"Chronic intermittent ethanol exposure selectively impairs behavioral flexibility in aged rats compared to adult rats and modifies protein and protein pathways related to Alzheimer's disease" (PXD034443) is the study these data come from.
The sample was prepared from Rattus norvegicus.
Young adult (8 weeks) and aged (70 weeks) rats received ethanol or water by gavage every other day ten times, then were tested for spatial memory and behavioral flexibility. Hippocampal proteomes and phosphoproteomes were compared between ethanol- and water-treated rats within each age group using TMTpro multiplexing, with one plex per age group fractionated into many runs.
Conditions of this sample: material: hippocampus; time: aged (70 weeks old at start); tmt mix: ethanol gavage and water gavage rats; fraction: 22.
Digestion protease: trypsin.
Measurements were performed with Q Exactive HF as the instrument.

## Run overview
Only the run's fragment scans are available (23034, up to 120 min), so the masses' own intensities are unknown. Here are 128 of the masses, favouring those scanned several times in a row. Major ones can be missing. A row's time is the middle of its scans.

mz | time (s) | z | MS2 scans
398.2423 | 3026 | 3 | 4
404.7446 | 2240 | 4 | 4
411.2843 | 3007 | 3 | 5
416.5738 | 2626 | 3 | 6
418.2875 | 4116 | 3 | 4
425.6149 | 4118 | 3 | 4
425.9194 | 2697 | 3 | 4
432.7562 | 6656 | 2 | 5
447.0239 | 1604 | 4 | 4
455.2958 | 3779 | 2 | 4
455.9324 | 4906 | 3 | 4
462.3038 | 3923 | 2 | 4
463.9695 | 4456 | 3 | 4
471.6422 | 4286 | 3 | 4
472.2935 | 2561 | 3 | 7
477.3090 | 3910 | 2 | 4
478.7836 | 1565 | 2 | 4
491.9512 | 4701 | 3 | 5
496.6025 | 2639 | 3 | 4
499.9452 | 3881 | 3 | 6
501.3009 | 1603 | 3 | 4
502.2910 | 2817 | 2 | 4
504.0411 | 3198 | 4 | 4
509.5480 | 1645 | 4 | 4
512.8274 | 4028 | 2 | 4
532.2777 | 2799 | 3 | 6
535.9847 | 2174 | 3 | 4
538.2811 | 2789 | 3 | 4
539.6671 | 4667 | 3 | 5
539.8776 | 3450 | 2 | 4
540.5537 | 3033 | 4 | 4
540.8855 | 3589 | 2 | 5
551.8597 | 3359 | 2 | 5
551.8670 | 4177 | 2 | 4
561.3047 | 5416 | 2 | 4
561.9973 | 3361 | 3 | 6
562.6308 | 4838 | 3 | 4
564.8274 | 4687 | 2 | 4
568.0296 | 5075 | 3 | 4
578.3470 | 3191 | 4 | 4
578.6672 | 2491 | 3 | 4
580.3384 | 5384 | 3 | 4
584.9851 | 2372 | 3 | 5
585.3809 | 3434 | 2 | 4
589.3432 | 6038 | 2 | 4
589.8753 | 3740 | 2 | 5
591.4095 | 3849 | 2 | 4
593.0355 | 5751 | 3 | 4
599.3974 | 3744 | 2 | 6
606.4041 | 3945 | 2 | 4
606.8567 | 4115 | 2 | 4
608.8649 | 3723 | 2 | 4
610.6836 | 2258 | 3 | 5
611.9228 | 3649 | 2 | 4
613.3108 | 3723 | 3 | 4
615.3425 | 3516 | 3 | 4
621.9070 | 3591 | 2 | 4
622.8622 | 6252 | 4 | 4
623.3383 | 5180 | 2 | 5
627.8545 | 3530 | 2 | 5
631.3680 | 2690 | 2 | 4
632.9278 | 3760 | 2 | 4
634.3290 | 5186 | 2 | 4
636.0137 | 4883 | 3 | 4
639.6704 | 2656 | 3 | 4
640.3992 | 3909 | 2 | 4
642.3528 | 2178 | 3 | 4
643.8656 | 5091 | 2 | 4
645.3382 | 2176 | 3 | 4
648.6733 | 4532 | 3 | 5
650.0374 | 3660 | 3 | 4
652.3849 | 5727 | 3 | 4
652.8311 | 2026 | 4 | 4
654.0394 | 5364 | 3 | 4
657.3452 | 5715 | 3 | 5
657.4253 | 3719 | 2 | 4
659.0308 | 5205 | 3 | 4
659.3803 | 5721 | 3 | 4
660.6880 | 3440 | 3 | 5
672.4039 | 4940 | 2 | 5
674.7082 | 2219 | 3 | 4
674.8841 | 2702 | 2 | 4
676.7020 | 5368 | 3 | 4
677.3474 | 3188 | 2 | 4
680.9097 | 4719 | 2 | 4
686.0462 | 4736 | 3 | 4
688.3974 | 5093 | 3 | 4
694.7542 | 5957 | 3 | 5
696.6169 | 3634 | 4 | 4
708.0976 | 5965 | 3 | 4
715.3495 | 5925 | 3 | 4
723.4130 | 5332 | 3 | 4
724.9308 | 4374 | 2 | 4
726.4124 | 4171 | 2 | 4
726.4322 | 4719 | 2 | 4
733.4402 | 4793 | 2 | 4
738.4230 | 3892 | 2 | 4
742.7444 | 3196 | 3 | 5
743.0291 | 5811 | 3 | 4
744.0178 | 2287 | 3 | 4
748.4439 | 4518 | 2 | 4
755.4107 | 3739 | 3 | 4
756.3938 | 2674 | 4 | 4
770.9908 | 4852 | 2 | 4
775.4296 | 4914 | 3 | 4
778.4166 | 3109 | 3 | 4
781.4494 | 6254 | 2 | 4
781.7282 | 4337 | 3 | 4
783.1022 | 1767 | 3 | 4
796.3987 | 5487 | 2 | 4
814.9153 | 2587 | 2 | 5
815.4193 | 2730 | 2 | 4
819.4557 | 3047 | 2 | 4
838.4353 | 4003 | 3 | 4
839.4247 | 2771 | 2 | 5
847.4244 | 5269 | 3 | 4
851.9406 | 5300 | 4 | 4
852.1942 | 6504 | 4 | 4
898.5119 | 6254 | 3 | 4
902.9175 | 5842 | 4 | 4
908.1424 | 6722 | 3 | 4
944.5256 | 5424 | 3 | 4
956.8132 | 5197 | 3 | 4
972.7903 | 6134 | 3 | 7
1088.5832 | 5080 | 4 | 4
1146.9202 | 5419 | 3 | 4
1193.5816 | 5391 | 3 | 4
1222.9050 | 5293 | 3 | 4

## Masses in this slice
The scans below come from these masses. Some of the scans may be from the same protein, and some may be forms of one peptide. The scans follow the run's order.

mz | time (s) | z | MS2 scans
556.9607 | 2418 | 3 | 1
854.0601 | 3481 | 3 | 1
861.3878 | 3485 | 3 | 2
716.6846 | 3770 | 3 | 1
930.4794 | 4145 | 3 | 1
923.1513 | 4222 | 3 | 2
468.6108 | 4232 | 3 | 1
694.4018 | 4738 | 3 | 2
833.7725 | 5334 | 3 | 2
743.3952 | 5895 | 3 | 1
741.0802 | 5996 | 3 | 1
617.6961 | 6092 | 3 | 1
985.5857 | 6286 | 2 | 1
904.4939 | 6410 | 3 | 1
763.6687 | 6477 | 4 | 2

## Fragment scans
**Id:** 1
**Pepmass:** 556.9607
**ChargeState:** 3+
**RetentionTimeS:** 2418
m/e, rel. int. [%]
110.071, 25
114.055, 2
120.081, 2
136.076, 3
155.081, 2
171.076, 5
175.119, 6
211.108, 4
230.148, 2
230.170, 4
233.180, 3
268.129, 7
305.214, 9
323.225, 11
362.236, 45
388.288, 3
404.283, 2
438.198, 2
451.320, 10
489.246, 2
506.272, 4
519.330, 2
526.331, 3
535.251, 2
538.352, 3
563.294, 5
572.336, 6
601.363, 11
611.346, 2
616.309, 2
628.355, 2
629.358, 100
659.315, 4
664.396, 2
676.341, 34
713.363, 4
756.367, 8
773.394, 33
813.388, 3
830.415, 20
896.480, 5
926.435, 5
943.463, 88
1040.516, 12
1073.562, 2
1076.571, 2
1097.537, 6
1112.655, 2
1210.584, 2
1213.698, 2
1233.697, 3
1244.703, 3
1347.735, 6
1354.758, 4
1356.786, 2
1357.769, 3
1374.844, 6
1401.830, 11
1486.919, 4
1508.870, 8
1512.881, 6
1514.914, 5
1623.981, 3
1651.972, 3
Peptide: (tmtpro)-GPP(ox)GPP(ox)GPP(ox)GPSFR 90%
Source protein: Collagen alpha-1(XVIII) chain (Col18a1, A0A8I6GLR1)
Interpreted peaks:
mz,ion
175.119,y1 +R
506.272,y4 +PSF
563.294,y5 +G
676.341,y6 +P(ox)
773.394,y7 +P
830.415,y8 +G
943.463,y9 +P(ox)
1040.516,y10 +P
1097.537,y11 +G
1210.584,y12 +P(ox)
362.236,b1 +(tmtpro)-G
572.336,b3 +PP(ox)
629.358,b4 +G
896.480,b7 +PP(ox)G
489.246,y4-NH3
659.315,y6-NH3
756.367,y7-NH3
813.388,y8-NH3
926.435,y9-NH3
611.346,b4-H2O
601.363,a4
155.081,int GP
171.076,int P(ox)G
211.108,int PP(ox)
268.129,int PP(ox)G
438.198,int P(ox)GPP(ox)G
535.251,int PP(ox)GPP(ox)G
120.081,immonium F
305.214,whole tag

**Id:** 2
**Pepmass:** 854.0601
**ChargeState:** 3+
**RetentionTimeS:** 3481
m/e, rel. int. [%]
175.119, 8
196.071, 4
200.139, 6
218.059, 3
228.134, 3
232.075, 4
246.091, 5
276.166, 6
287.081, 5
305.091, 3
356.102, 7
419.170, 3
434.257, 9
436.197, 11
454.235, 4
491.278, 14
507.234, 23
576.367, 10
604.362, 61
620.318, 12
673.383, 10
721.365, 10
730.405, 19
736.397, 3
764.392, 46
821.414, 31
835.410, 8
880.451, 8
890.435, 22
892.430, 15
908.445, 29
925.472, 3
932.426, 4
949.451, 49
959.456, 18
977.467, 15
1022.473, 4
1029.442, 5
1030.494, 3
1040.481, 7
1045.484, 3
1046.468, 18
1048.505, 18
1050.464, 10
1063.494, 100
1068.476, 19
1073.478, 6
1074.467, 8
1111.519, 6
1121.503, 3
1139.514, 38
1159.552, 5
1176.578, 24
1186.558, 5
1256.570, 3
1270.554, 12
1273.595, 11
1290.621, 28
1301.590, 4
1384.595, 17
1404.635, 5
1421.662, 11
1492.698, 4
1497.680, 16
Peptide: (tmtpro)-EGIC(cam)GSC(cam)AMNINGGNTLAC(cam)TR 99%
Source protein: Succinate dehydrogenase [ubiquinone] iron-sulfur subunit, mitochondrial (Sdhb, P21913)
Interpreted peaks:
mz,ion
175.119,y1 +R
276.166,y2 +T
436.197,y3 +C(cam)
507.234,y4 +A
620.318,y5 +L
721.365,y6 +T
835.410,y7 +N
892.430,y8 +G
949.451,y9 +G
1063.494,y10 +N
1176.578,y11 +I
1290.621,y12 +N
1421.662,y13 +M
1492.698,y14 +A
434.257,b1 +(tmtpro)-E
491.278,b2 +G
604.362,b3 +I
764.392,b4 +C(cam)
821.414,b5 +G
908.445,b6 +S
1068.476,b7 +C(cam)
1139.514,b8 +A
1270.554,b9 +M
1384.595,b10 +N
1497.680,b11 +I
419.170,y3-NH3
932.426,y9-NH3
1045.484,y10-H2O
1046.468,y10-NH3
1159.552,y11-NH3
1273.595,y12-NH3
1404.635,y13-NH3
890.435,b6-H2O
1050.464,b7-H2O
1121.503,b8-H2O
576.367,a3
736.397,a4
880.451,a6
1040.481,a7
1111.519,a8
200.139,int NI-CO
218.059,int C(cam)G
228.134,int NI
232.075,int C(cam)A
246.091,int MN
287.081,int C(cam)GS-H2O
305.091,int C(cam)GS

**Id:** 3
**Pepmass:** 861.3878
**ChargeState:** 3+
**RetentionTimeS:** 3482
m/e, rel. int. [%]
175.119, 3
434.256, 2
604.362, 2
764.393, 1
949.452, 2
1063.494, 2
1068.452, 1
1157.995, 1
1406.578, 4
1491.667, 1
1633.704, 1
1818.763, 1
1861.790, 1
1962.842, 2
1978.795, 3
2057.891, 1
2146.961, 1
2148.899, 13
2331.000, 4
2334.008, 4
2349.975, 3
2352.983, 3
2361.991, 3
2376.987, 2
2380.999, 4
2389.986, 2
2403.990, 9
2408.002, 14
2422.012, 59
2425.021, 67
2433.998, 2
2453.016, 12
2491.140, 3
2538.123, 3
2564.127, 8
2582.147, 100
Peptide: no confident match

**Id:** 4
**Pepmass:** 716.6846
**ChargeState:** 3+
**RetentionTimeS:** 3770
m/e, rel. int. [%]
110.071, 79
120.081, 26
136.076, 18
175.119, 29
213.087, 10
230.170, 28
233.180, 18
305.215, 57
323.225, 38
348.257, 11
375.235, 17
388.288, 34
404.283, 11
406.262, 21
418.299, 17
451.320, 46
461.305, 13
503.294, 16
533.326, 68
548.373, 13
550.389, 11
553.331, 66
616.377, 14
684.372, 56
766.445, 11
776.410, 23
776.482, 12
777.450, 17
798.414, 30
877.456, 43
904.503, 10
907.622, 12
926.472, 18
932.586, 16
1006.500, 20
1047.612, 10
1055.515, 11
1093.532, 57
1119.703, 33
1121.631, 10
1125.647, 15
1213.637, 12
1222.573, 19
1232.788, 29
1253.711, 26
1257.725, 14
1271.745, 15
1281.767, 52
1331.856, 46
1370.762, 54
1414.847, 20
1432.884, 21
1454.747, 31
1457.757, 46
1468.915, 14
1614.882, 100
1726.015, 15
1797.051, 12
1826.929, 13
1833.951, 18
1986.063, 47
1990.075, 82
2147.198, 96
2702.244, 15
Peptide: (tmtpro)-TFMNQESETC(cam)LQSIR 99%
Source protein: Lysosomal-trafficking regulator (Lyst, A0A8I6B436)
Interpreted peaks:
mz,ion
175.119,y1 +R
375.235,y3 +SI
503.294,y4 +Q
616.377,y5 +L
776.410,y6 +C(cam)
877.456,y7 +T
1006.500,y8 +E
1093.532,y9 +S
1222.573,y10 +E
406.262,b1 +(tmtpro)-T
553.331,b2 +F
684.372,b3 +M
798.414,b4 +N
926.472,b5 +Q
1055.515,b6 +E
120.081,immonium F
305.215,whole tag

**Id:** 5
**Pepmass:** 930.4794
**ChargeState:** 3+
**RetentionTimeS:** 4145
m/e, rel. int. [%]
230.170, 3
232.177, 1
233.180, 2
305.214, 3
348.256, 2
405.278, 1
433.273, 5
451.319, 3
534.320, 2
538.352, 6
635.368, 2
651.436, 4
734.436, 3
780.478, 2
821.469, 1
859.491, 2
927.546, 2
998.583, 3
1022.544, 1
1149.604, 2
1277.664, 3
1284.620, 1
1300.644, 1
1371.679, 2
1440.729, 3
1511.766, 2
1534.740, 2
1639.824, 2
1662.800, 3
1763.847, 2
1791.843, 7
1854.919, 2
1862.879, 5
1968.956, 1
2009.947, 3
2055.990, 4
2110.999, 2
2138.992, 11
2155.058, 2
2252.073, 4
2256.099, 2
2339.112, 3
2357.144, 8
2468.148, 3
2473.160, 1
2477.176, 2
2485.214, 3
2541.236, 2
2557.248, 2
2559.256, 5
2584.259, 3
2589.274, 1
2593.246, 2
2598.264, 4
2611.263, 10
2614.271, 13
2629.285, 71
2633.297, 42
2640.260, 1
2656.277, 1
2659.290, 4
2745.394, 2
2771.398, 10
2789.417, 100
Peptide: (tmtpro)-QTTVSNSQQAYQEAFEISK(tmtpro) + a sodium ion in place of a proton (+21.982 Da) (site open) 90%
Source protein: 14-3-3 protein beta/alpha (Ywhab, P35213)
Interpreted peaks:
mz,ion
451.319,y1 +K(tmtpro)
538.352,y2 +S
651.436,y3 +I
780.478,y4 +E
927.546,y5 +F
998.583,y6 +A
1149.604,y7 +E(na)
1277.664,y8 +Q
1440.729,y9 +Y
1511.766,y10 +A
1639.824,y11 +Q
1854.919,y13 +SQ
1968.956,y14 +N
2055.990,y15 +S
2155.058,y16 +V
2256.099,y17 +T
2357.144,y18 +T
433.273,b1 +(tmtpro)-Q
534.320,b2 +T
635.368,b3 +T
734.436,b4 +V
821.469,b5 +S
1022.544,b7 +NS
1791.843,b13
1862.879,b14 +A
2009.947,b15 +F
2138.992,b16 +E
2252.073,b17 +I
2339.112,b18 +S
405.278,a1
1763.847,a13
2110.999,a16
2789.417,precursor
305.214,whole tag

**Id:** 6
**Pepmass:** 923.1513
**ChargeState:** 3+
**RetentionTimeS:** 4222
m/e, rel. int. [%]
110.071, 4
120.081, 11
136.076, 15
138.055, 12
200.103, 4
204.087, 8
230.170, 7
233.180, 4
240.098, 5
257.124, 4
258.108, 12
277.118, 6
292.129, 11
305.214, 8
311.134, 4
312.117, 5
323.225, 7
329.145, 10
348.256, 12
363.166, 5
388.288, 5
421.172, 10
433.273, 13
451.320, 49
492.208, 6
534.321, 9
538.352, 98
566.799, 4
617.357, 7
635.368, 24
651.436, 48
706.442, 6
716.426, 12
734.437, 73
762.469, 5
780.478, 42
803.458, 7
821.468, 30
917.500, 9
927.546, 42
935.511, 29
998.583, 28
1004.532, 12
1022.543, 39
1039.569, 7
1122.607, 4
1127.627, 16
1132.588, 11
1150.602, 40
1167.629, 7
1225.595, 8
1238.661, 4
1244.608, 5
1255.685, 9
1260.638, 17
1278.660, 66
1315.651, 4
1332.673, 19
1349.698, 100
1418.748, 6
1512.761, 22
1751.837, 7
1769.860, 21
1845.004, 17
Relative to scan 5, the neutral mass is about 21.98 Da lighter. Shared peaks include that scan's b5, b7, y1, y2, y3, y4, y5 and y6. Moved by the same mass: that scan's b13 to 1769.860, y7 to 1127.627, y8 to 1255.685, y9 to 1418.748.
Peptide: (tmtpro)-QTTVSNSQQAYQEAFEISK(tmtpro) 99%
Source protein: 14-3-3 protein beta/alpha (Ywhab, P35213)
Interpreted peaks:
mz,ion
451.320,y1 +K(tmtpro)
538.352,y2 +S
651.436,y3 +I
780.478,y4 +E
927.546,y5 +F
998.583,y6 +A
1127.627,y7 +E
1255.685,y8 +Q
1418.748,y9 +Y
433.273,b1 +(tmtpro)-Q
534.321,b2 +T
635.368,b3 +T
734.437,b4 +V
821.468,b5 +S
935.511,b6 +N
1022.543,b7 +S
1150.602,b8 +Q
1278.660,b9 +Q
1349.698,b10 +A
1512.761,b11 +Y
1769.860,b13 +QE
762.469,y4-H2O
1238.661,y8-NH3
617.357,b3-H2O
716.426,b4-H2O
803.458,b5-H2O
917.500,b6-H2O
1004.532,b7-H2O
1132.588,b8-H2O
1260.638,b9-H2O
1332.673,b10-NH3
1751.837,b13-H2O
706.442,a4
1122.607,a8
200.103,int QA
240.098,int QE-H2O
257.124,int QQ
258.108,int QE
277.118,int FE
292.129,int YQ
311.134,int QEA-H2O
329.145,int QEA
363.166,int QAY
421.172,int YQE
492.208,int AYQE
120.081,immonium F
136.076,immonium Y
305.214,whole tag

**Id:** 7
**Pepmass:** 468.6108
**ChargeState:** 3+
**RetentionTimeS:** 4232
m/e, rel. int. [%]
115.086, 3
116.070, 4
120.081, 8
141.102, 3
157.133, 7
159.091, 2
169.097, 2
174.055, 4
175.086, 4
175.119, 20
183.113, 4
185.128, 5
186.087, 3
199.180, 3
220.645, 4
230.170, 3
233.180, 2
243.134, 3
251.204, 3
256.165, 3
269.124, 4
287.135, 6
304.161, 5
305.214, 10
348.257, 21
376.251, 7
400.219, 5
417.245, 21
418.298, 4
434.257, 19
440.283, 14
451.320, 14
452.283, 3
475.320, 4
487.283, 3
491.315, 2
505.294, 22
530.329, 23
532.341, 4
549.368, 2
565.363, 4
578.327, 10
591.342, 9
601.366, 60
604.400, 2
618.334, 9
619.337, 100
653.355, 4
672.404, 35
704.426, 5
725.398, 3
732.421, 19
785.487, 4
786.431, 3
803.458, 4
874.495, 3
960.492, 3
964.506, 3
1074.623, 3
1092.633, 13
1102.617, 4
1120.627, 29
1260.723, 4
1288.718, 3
Peptide: (tmtpro)-EANLAAIIER 99%
Source protein: Stathmin-2 (Stmn2, P21818)
Interpreted peaks:
mz,ion
175.119,y1 +R
304.161,y2 +E
417.245,y3 +I
530.329,y4 +I
601.366,y5 +A
672.404,y6 +A
785.487,y7 +L
434.257,b1 +(tmtpro)-E
505.294,b2 +A
619.337,b3 +N
732.421,b4 +L
803.458,b5 +A
874.495,b6 +A
287.135,y2-NH3
400.219,y3-NH3
487.283,b2-H2O
786.431,b5-NH3
591.342,a3
704.426,a4
157.133,int LA-CO
185.128,int LA
186.087,int AN
243.134,int IE
256.165,int LAA
305.214,whole tag

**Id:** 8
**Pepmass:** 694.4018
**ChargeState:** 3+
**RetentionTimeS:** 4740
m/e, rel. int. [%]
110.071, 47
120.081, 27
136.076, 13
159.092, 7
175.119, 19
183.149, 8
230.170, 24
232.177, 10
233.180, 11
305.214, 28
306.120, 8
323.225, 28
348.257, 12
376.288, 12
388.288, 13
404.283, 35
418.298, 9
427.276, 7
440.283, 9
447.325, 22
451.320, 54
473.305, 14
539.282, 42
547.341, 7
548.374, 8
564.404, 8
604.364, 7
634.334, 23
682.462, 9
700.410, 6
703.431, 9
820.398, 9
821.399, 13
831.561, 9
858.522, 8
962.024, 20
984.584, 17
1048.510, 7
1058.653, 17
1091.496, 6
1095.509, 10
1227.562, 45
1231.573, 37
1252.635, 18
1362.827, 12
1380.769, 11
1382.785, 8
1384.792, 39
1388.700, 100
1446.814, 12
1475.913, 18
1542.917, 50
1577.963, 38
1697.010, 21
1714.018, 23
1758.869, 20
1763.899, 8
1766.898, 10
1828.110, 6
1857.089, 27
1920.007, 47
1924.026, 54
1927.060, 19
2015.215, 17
Peptide: not identified

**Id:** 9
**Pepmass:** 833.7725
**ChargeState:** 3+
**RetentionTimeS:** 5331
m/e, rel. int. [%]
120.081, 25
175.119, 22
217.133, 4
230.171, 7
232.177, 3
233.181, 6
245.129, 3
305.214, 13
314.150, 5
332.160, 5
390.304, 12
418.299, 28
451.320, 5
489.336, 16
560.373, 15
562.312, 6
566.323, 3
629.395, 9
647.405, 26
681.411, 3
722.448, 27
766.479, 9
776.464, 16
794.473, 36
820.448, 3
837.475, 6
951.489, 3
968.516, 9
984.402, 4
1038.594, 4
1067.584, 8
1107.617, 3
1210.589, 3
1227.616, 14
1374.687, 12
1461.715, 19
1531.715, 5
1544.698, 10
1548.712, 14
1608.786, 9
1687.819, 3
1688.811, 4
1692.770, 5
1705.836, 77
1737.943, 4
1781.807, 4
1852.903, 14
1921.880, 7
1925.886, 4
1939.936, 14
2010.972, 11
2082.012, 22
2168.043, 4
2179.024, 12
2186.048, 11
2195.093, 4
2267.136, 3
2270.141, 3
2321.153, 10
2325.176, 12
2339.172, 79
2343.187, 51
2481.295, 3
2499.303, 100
Peptide: (tmtpro)-IAASFPFSFC(cam)VMDK(tmtpro)DR 99%
Source protein: RAS guanyl-releasing protein 1 (Rasgrp1, Q9R1K8)
Interpreted peaks:
mz,ion
175.119,y1 +R
722.448,y3 +K(tmtpro)D
837.475,y4 +D
968.516,y5 +M
1067.584,y6 +V
1227.616,y7 +C(cam)
1374.687,y8 +F
1461.715,y9 +S
1608.786,y10 +F
1705.836,y11 +P
1852.903,y12 +F
1939.936,y13 +S
2010.972,y14 +A
2082.012,y15 +A
418.299,b1 +(tmtpro)-I
489.336,b2 +A
560.373,b3 +A
647.405,b4 +S
794.473,b5 +F
1038.594,b7 +PF
2325.176,b15
820.448,y4-NH3
951.489,y5-NH3
1210.589,y7-NH3
1687.819,y11-H2O
1688.811,y11-NH3
629.395,b4-H2O
776.464,b5-H2O
1107.617,b8-H2O
390.304,a1
766.479,a5
2499.303,precursor
217.133,int FP-CO
245.129,int FP
314.150,int SFP-H2O
332.160,int SFP
120.081,immonium F
305.214,whole tag

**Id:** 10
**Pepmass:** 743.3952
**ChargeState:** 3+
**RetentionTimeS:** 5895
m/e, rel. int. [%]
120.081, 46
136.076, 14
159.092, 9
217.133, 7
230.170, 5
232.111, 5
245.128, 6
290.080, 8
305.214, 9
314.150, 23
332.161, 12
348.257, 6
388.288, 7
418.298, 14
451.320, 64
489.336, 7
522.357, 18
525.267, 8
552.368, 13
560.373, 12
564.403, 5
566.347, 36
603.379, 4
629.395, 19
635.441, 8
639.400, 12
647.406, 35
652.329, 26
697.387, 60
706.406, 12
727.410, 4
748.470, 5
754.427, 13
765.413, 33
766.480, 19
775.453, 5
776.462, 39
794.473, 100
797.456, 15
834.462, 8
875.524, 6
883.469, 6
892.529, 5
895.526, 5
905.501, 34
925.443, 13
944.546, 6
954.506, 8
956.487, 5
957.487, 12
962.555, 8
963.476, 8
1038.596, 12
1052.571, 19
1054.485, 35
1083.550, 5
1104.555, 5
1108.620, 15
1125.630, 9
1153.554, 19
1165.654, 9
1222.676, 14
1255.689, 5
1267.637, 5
Relative to scan 9, this peptide measures about 271.13 Da lighter. Recurring here: scan 9's b1, b2, b3, b4, b5 and b7. Shifted by that mass: that scan's y3 to 451.320 (y1 here), y4 to 566.347 (y2 here), y5 to 697.387 (y3 here), y7 to 956.487 (y5 here).
Peptide: (tmtpro)-IAASFPFSFC(cam)VMDK(tmtpro) 99%
Source protein: RAS guanyl-releasing protein 1 (Rasgrp1, Q9R1K8)
Interpreted peaks:
mz,ion
451.320,y1 +K(tmtpro)
566.347,y2 +D
697.387,y3 +M
956.487,y5 +C(cam)V
418.298,b1 +(tmtpro)-I
489.336,b2 +A
560.373,b3 +A
647.406,b4 +S
794.473,b5 +F
1038.596,b7 +PF
1125.630,b8 +S
629.395,b4-H2O
776.462,b5-H2O
766.480,a5
217.133,int FP-CO
245.128,int FP
314.150,int SFP-H2O
332.161,int SFP
120.081,immonium F
305.214,whole tag
Likely interfering peptide: (tmtpro)-MSEIC(cam)EVLVYSSWEAEDSTK(tmtpro) (4+, m/z 743.62): y2 552.368, y3 639.400, b3 652.329, y4 754.427, b4 765.413, y5 883.469, b5 925.443, y6 954.506, b6 1054.485, y7 1083.550, b7 1153.554

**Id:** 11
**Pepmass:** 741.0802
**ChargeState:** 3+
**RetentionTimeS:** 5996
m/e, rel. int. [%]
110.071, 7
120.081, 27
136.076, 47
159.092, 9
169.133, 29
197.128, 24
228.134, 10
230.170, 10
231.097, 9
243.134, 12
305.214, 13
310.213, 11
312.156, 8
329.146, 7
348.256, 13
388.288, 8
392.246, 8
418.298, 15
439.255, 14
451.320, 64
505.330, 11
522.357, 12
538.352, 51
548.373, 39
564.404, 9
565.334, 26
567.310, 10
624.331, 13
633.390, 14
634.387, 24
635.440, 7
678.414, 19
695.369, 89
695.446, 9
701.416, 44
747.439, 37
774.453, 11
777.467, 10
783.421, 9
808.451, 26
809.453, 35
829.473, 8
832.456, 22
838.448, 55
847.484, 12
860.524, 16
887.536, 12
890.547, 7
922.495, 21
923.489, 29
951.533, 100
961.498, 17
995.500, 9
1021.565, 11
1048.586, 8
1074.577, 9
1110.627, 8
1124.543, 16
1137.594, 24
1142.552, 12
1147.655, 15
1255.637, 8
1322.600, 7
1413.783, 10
Peptide: (tmtpro)-LM(ox)LC(cam)LPVLEMYSK(tmtpro) 99%
Source protein: Exocyst complex component (Exoc6b, A0ABK0M2U2)
Interpreted peaks:
mz,ion
451.320,y1 +K(tmtpro)
538.352,y2 +S
701.416,y3 +Y
832.456,y4 +M
961.498,y5 +E
1074.577,y6 +L
418.298,b1 +(tmtpro)-L
565.334,b2 +M(ox)
678.414,b3 +L
838.448,b4 +C(cam)
951.533,b5 +L
1048.586,b6 +P
1147.655,b7 +V
774.453,b4-CH4SO
887.536,b5-CH4SO
310.213,int LPV
439.255,int PVLE
136.076,immonium Y
305.214,whole tag

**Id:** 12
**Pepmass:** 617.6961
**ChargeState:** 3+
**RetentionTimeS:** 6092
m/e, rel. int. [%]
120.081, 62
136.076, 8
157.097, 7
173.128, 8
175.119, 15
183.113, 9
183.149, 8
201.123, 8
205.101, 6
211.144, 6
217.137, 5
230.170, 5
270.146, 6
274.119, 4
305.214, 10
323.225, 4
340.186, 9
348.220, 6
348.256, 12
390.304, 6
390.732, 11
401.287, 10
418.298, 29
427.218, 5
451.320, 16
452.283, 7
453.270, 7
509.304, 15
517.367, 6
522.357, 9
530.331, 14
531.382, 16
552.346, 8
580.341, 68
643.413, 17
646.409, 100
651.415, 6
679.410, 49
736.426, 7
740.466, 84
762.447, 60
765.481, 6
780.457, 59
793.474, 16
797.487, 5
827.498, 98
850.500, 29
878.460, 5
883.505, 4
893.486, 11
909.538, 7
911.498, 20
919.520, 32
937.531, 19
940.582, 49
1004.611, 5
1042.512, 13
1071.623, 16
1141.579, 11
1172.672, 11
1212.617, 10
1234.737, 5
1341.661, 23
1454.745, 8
Peptide: (tmtpro)-FGAVTMISPLELIR 99%
Source protein: Mitochondrial glutathione transporter SLC25A40 (Slc25a40, Q498U3)
Interpreted peaks:
mz,ion
175.119,y1 +R
401.287,y3 +LI
530.331,y4 +E
643.413,y5 +L
740.466,y6 +P
827.498,y7 +S
940.582,y8 +I
1071.623,y9 +M
1172.672,y10 +T
452.283,b1 +(tmtpro)-F
509.304,b2 +G
580.341,b3 +A
679.410,b4 +V
780.457,b5 +T
911.498,b6 +M
762.447,b5-H2O
893.486,b6-H2O
552.346,a3
651.415,a4
883.505,a6
173.128,int VT-CO
183.113,int VT-H2O
183.149,int PL-CO
201.123,int VT
211.144,int PL
340.186,int PLE
427.218,int SPLE
453.270,int PLEL
120.081,immonium F
305.214,whole tag

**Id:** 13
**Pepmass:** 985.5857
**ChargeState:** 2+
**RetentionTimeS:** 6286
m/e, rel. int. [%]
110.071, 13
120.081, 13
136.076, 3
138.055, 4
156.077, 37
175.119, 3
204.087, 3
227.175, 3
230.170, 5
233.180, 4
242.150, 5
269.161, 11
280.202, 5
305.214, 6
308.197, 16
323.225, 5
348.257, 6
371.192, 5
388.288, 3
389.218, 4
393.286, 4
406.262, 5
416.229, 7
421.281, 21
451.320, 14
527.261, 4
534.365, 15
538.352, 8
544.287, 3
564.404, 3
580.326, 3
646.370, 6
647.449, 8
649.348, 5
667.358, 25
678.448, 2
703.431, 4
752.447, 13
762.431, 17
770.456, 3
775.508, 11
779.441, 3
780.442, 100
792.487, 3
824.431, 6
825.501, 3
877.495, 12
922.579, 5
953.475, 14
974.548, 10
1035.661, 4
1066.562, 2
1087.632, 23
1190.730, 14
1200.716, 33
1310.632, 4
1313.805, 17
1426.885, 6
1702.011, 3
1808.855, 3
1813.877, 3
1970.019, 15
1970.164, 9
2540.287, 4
Peptide: (tmtpro)-TSSSIPPIILLQFLH 99%
Source protein: Ubiquitin carboxyl-terminal hydrolase (Usp14, Q5U2N2)
Interpreted peaks:
mz,ion
156.077,y1 +H
269.161,y2 +L
416.229,y3 +F
544.287,y4 +Q
770.456,y6 +LL
1190.730,y10
406.262,b1 +(tmtpro)-T
580.326,b3 +SS
667.358,b4 +S
780.442,b5 +I
877.495,b6 +P
974.548,b7 +P
1087.632,b8 +I
1200.716,b9 +I
1313.805,b10 +L
1426.885,b11 +L
1702.011,b13 +QF
527.261,y4-NH3
649.348,b4-H2O
762.431,b5-H2O
752.447,a5
1970.164,precursor
227.175,int II
242.150,int LQ
308.197,int IPP
389.218,int LQF
421.281,int IPPI
534.365,int PPIIL
647.449,int PPIILL
110.071,immonium H
120.081,immonium F
305.214,whole tag

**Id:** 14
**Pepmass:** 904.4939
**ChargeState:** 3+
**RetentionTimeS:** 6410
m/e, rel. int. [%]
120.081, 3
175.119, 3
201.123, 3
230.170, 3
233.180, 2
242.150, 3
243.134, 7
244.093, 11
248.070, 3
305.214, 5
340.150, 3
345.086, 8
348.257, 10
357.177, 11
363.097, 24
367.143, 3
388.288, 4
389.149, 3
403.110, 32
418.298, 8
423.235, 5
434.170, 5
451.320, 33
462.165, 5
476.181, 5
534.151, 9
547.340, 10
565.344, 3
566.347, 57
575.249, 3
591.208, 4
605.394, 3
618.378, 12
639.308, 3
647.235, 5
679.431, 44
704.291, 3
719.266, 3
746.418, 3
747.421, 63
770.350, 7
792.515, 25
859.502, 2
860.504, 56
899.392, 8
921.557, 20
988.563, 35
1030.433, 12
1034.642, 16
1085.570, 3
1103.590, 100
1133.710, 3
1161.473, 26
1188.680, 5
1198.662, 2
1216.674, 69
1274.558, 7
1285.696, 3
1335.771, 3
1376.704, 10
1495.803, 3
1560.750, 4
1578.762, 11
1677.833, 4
Peptide: (tmtpro)-IEAELQDIC(cam)SDVLELLDK(tmtpro) 99%
Source protein: 14-3-3 protein beta/alpha (Ywhab, P35213)
Interpreted peaks:
mz,ion
451.320,y1 +K(tmtpro)
566.347,y2 +D
679.431,y3 +L
792.515,y4 +L
921.557,y5 +E
1034.642,y6 +L
1133.710,y7 +V
1335.771,y9 +SD
1495.803,y10 +C(cam)
418.298,b1 +(tmtpro)-I
547.340,b2 +E
618.378,b3 +A
747.421,b4 +E
860.504,b5 +L
988.563,b6 +Q
1103.590,b7 +D
1216.674,b8 +I
1376.704,b9 +C(cam)
1578.762,b11 +SD
1677.833,b12 +V
1085.570,b7-H2O
1198.662,b8-H2O
1560.750,b11-H2O
1188.680,a8
242.150,int LQ
243.134,int EL
244.093,int QD
248.070,int C(cam)S
345.086,int C(cam)SD-H2O
357.177,int LQD
363.097,int C(cam)SD
389.149,int DIC(cam)
462.165,int C(cam)SDV
476.181,int DIC(cam)S
305.214,whole tag

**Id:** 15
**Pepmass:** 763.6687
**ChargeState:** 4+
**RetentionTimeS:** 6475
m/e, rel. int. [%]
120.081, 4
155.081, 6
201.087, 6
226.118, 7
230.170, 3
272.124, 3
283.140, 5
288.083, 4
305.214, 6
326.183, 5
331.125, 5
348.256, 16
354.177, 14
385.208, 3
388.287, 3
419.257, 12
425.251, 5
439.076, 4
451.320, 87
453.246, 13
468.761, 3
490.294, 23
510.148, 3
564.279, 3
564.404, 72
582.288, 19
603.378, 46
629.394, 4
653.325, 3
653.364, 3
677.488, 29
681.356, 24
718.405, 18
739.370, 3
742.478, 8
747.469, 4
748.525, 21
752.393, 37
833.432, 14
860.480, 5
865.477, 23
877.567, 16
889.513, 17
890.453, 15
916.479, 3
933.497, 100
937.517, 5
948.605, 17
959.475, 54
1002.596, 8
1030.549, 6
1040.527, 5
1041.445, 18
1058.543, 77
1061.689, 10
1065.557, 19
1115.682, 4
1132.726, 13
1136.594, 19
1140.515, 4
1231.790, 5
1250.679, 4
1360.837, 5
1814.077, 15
Peptide: (tmtpro)-NAIDDGC(triox)VVPGAGAVEVALAEALIK(tmtpro) 90%
Source protein: T-complex protein 1 subunit zeta (Cct6a, F7ELS2)
Interpreted peaks:
mz,ion
451.320,y1 +K(tmtpro)
564.404,y2 +I
677.488,y3 +L
748.525,y4 +A
877.567,y5 +E
948.605,y6 +A
1061.689,y7 +L
1132.726,y8 +A
1231.790,y9 +V
1360.837,y10 +E
419.257,b1 +(tmtpro)-N
490.294,b2 +A
603.378,b3 +I
718.405,b4 +D
833.432,b5 +D
890.453,b6 +G
1041.445,b7 +C(triox)
1140.515,b8 +V
155.081,int PG
201.087,int AE
226.118,int PGA
272.124,int AEA
283.140,int PGAG
288.083,int DDG
354.177,int PGAGA
385.208,int ALAE
439.076,int DDGC(triox)
453.246,int PGAGAV
305.214,whole tag

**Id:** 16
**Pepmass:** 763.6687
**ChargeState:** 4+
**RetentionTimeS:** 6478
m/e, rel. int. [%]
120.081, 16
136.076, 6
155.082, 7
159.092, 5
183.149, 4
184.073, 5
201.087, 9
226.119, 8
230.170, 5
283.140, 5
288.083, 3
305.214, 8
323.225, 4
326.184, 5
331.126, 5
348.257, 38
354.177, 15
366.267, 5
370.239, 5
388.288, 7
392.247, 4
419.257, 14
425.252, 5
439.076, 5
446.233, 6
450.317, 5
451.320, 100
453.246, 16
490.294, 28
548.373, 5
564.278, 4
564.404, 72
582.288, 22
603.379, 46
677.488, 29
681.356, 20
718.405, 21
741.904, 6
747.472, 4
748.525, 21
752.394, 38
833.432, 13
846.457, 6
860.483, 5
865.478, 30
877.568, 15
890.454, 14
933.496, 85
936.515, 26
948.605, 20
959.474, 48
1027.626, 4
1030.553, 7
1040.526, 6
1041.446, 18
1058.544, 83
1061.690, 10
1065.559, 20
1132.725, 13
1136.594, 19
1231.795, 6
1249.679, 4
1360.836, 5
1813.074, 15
The same precursor as scan 15 and at about the same time. The peaks in common include that scan's y3, y4, y5, y6, y7, y8, y9 and y10.
Peptide: (tmtpro)-NAIDDGC(triox)VVPGAGAVEVALAEALIK(tmtpro) 90%
Source protein: T-complex protein 1 subunit zeta (Cct6a, F7ELS2)
Interpreted peaks:
mz,ion
451.320,y1 +K(tmtpro)
564.404,y2 +I
677.488,y3 +L
748.525,y4 +A
877.568,y5 +E
948.605,y6 +A
1061.690,y7 +L
1132.725,y8 +A
1231.795,y9 +V
1360.836,y10 +E
1813.074,y16
419.257,b1 +(tmtpro)-N
490.294,b2 +A
603.379,b3 +I
718.405,b4 +D
833.432,b5 +D
890.454,b6 +G
1041.446,b7 +C(triox)
155.082,int PG
201.087,int AE
226.119,int PGA
283.140,int PGAG
288.083,int DDG
354.177,int PGAGA
439.076,int DDGC(triox)
453.246,int PGAGAV
305.214,whole tag

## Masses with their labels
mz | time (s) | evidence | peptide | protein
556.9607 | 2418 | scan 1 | (tmtpro)-GPP(ox)GPP(ox)GPP(ox)GPSFR | Col18a1
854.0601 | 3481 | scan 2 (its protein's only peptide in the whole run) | (tmtpro)-EGIC(cam)GSC(cam)AMNINGGNTLAC(cam)TR | Sdhb (rests on one peptide)
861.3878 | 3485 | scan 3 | not assigned | -
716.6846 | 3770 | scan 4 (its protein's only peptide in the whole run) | (tmtpro)-TFMNQESETC(cam)LQSIR | Lyst (rests on one peptide)
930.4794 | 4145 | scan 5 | (tmtpro)-QTTVSNSQQAYQEAFEISK(tmtpro) plus a sodium ion in place of a proton (+21.982 Da), site not determined | Ywhab
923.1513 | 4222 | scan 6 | (tmtpro)-QTTVSNSQQAYQEAFEISK(tmtpro) | Ywhab
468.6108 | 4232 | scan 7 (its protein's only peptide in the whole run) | (tmtpro)-EANLAAIIER | Stmn2 (rests on one peptide)
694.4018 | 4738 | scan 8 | not assigned | -
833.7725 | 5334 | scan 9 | (tmtpro)-IAASFPFSFC(cam)VMDK(tmtpro)DR | Rasgrp1
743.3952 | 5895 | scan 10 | (tmtpro)-IAASFPFSFC(cam)VMDK(tmtpro) | Rasgrp1
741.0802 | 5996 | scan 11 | (tmtpro)-LM(ox)LC(cam)LPVLEMYSK(tmtpro) | Exoc6b
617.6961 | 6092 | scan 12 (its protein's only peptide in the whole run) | (tmtpro)-FGAVTMISPLELIR | Slc25a40 (rests on one peptide)
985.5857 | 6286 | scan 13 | (tmtpro)-TSSSIPPIILLQFLH | Usp14
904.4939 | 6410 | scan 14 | (tmtpro)-IEAELQDIC(cam)SDVLELLDK(tmtpro) | Ywhab
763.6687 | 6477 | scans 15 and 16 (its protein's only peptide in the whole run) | (tmtpro)-NAIDDGC(triox)VVPGAGAVEVALAEALIK(tmtpro) | Cct6a (rests on one peptide)

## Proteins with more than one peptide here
- Scans 5, 6 and 14: 2 peptides of 14-3-3 protein beta/alpha (Ywhab, P35213). These scans cover residues 88-105 and 141-159 of its 246 residues.
- Scans 9 and 10: 2 peptides of RAS guanyl-releasing protein 1 (Rasgrp1, Q9R1K8). These scans cover residues 498-513 of its 795 residues.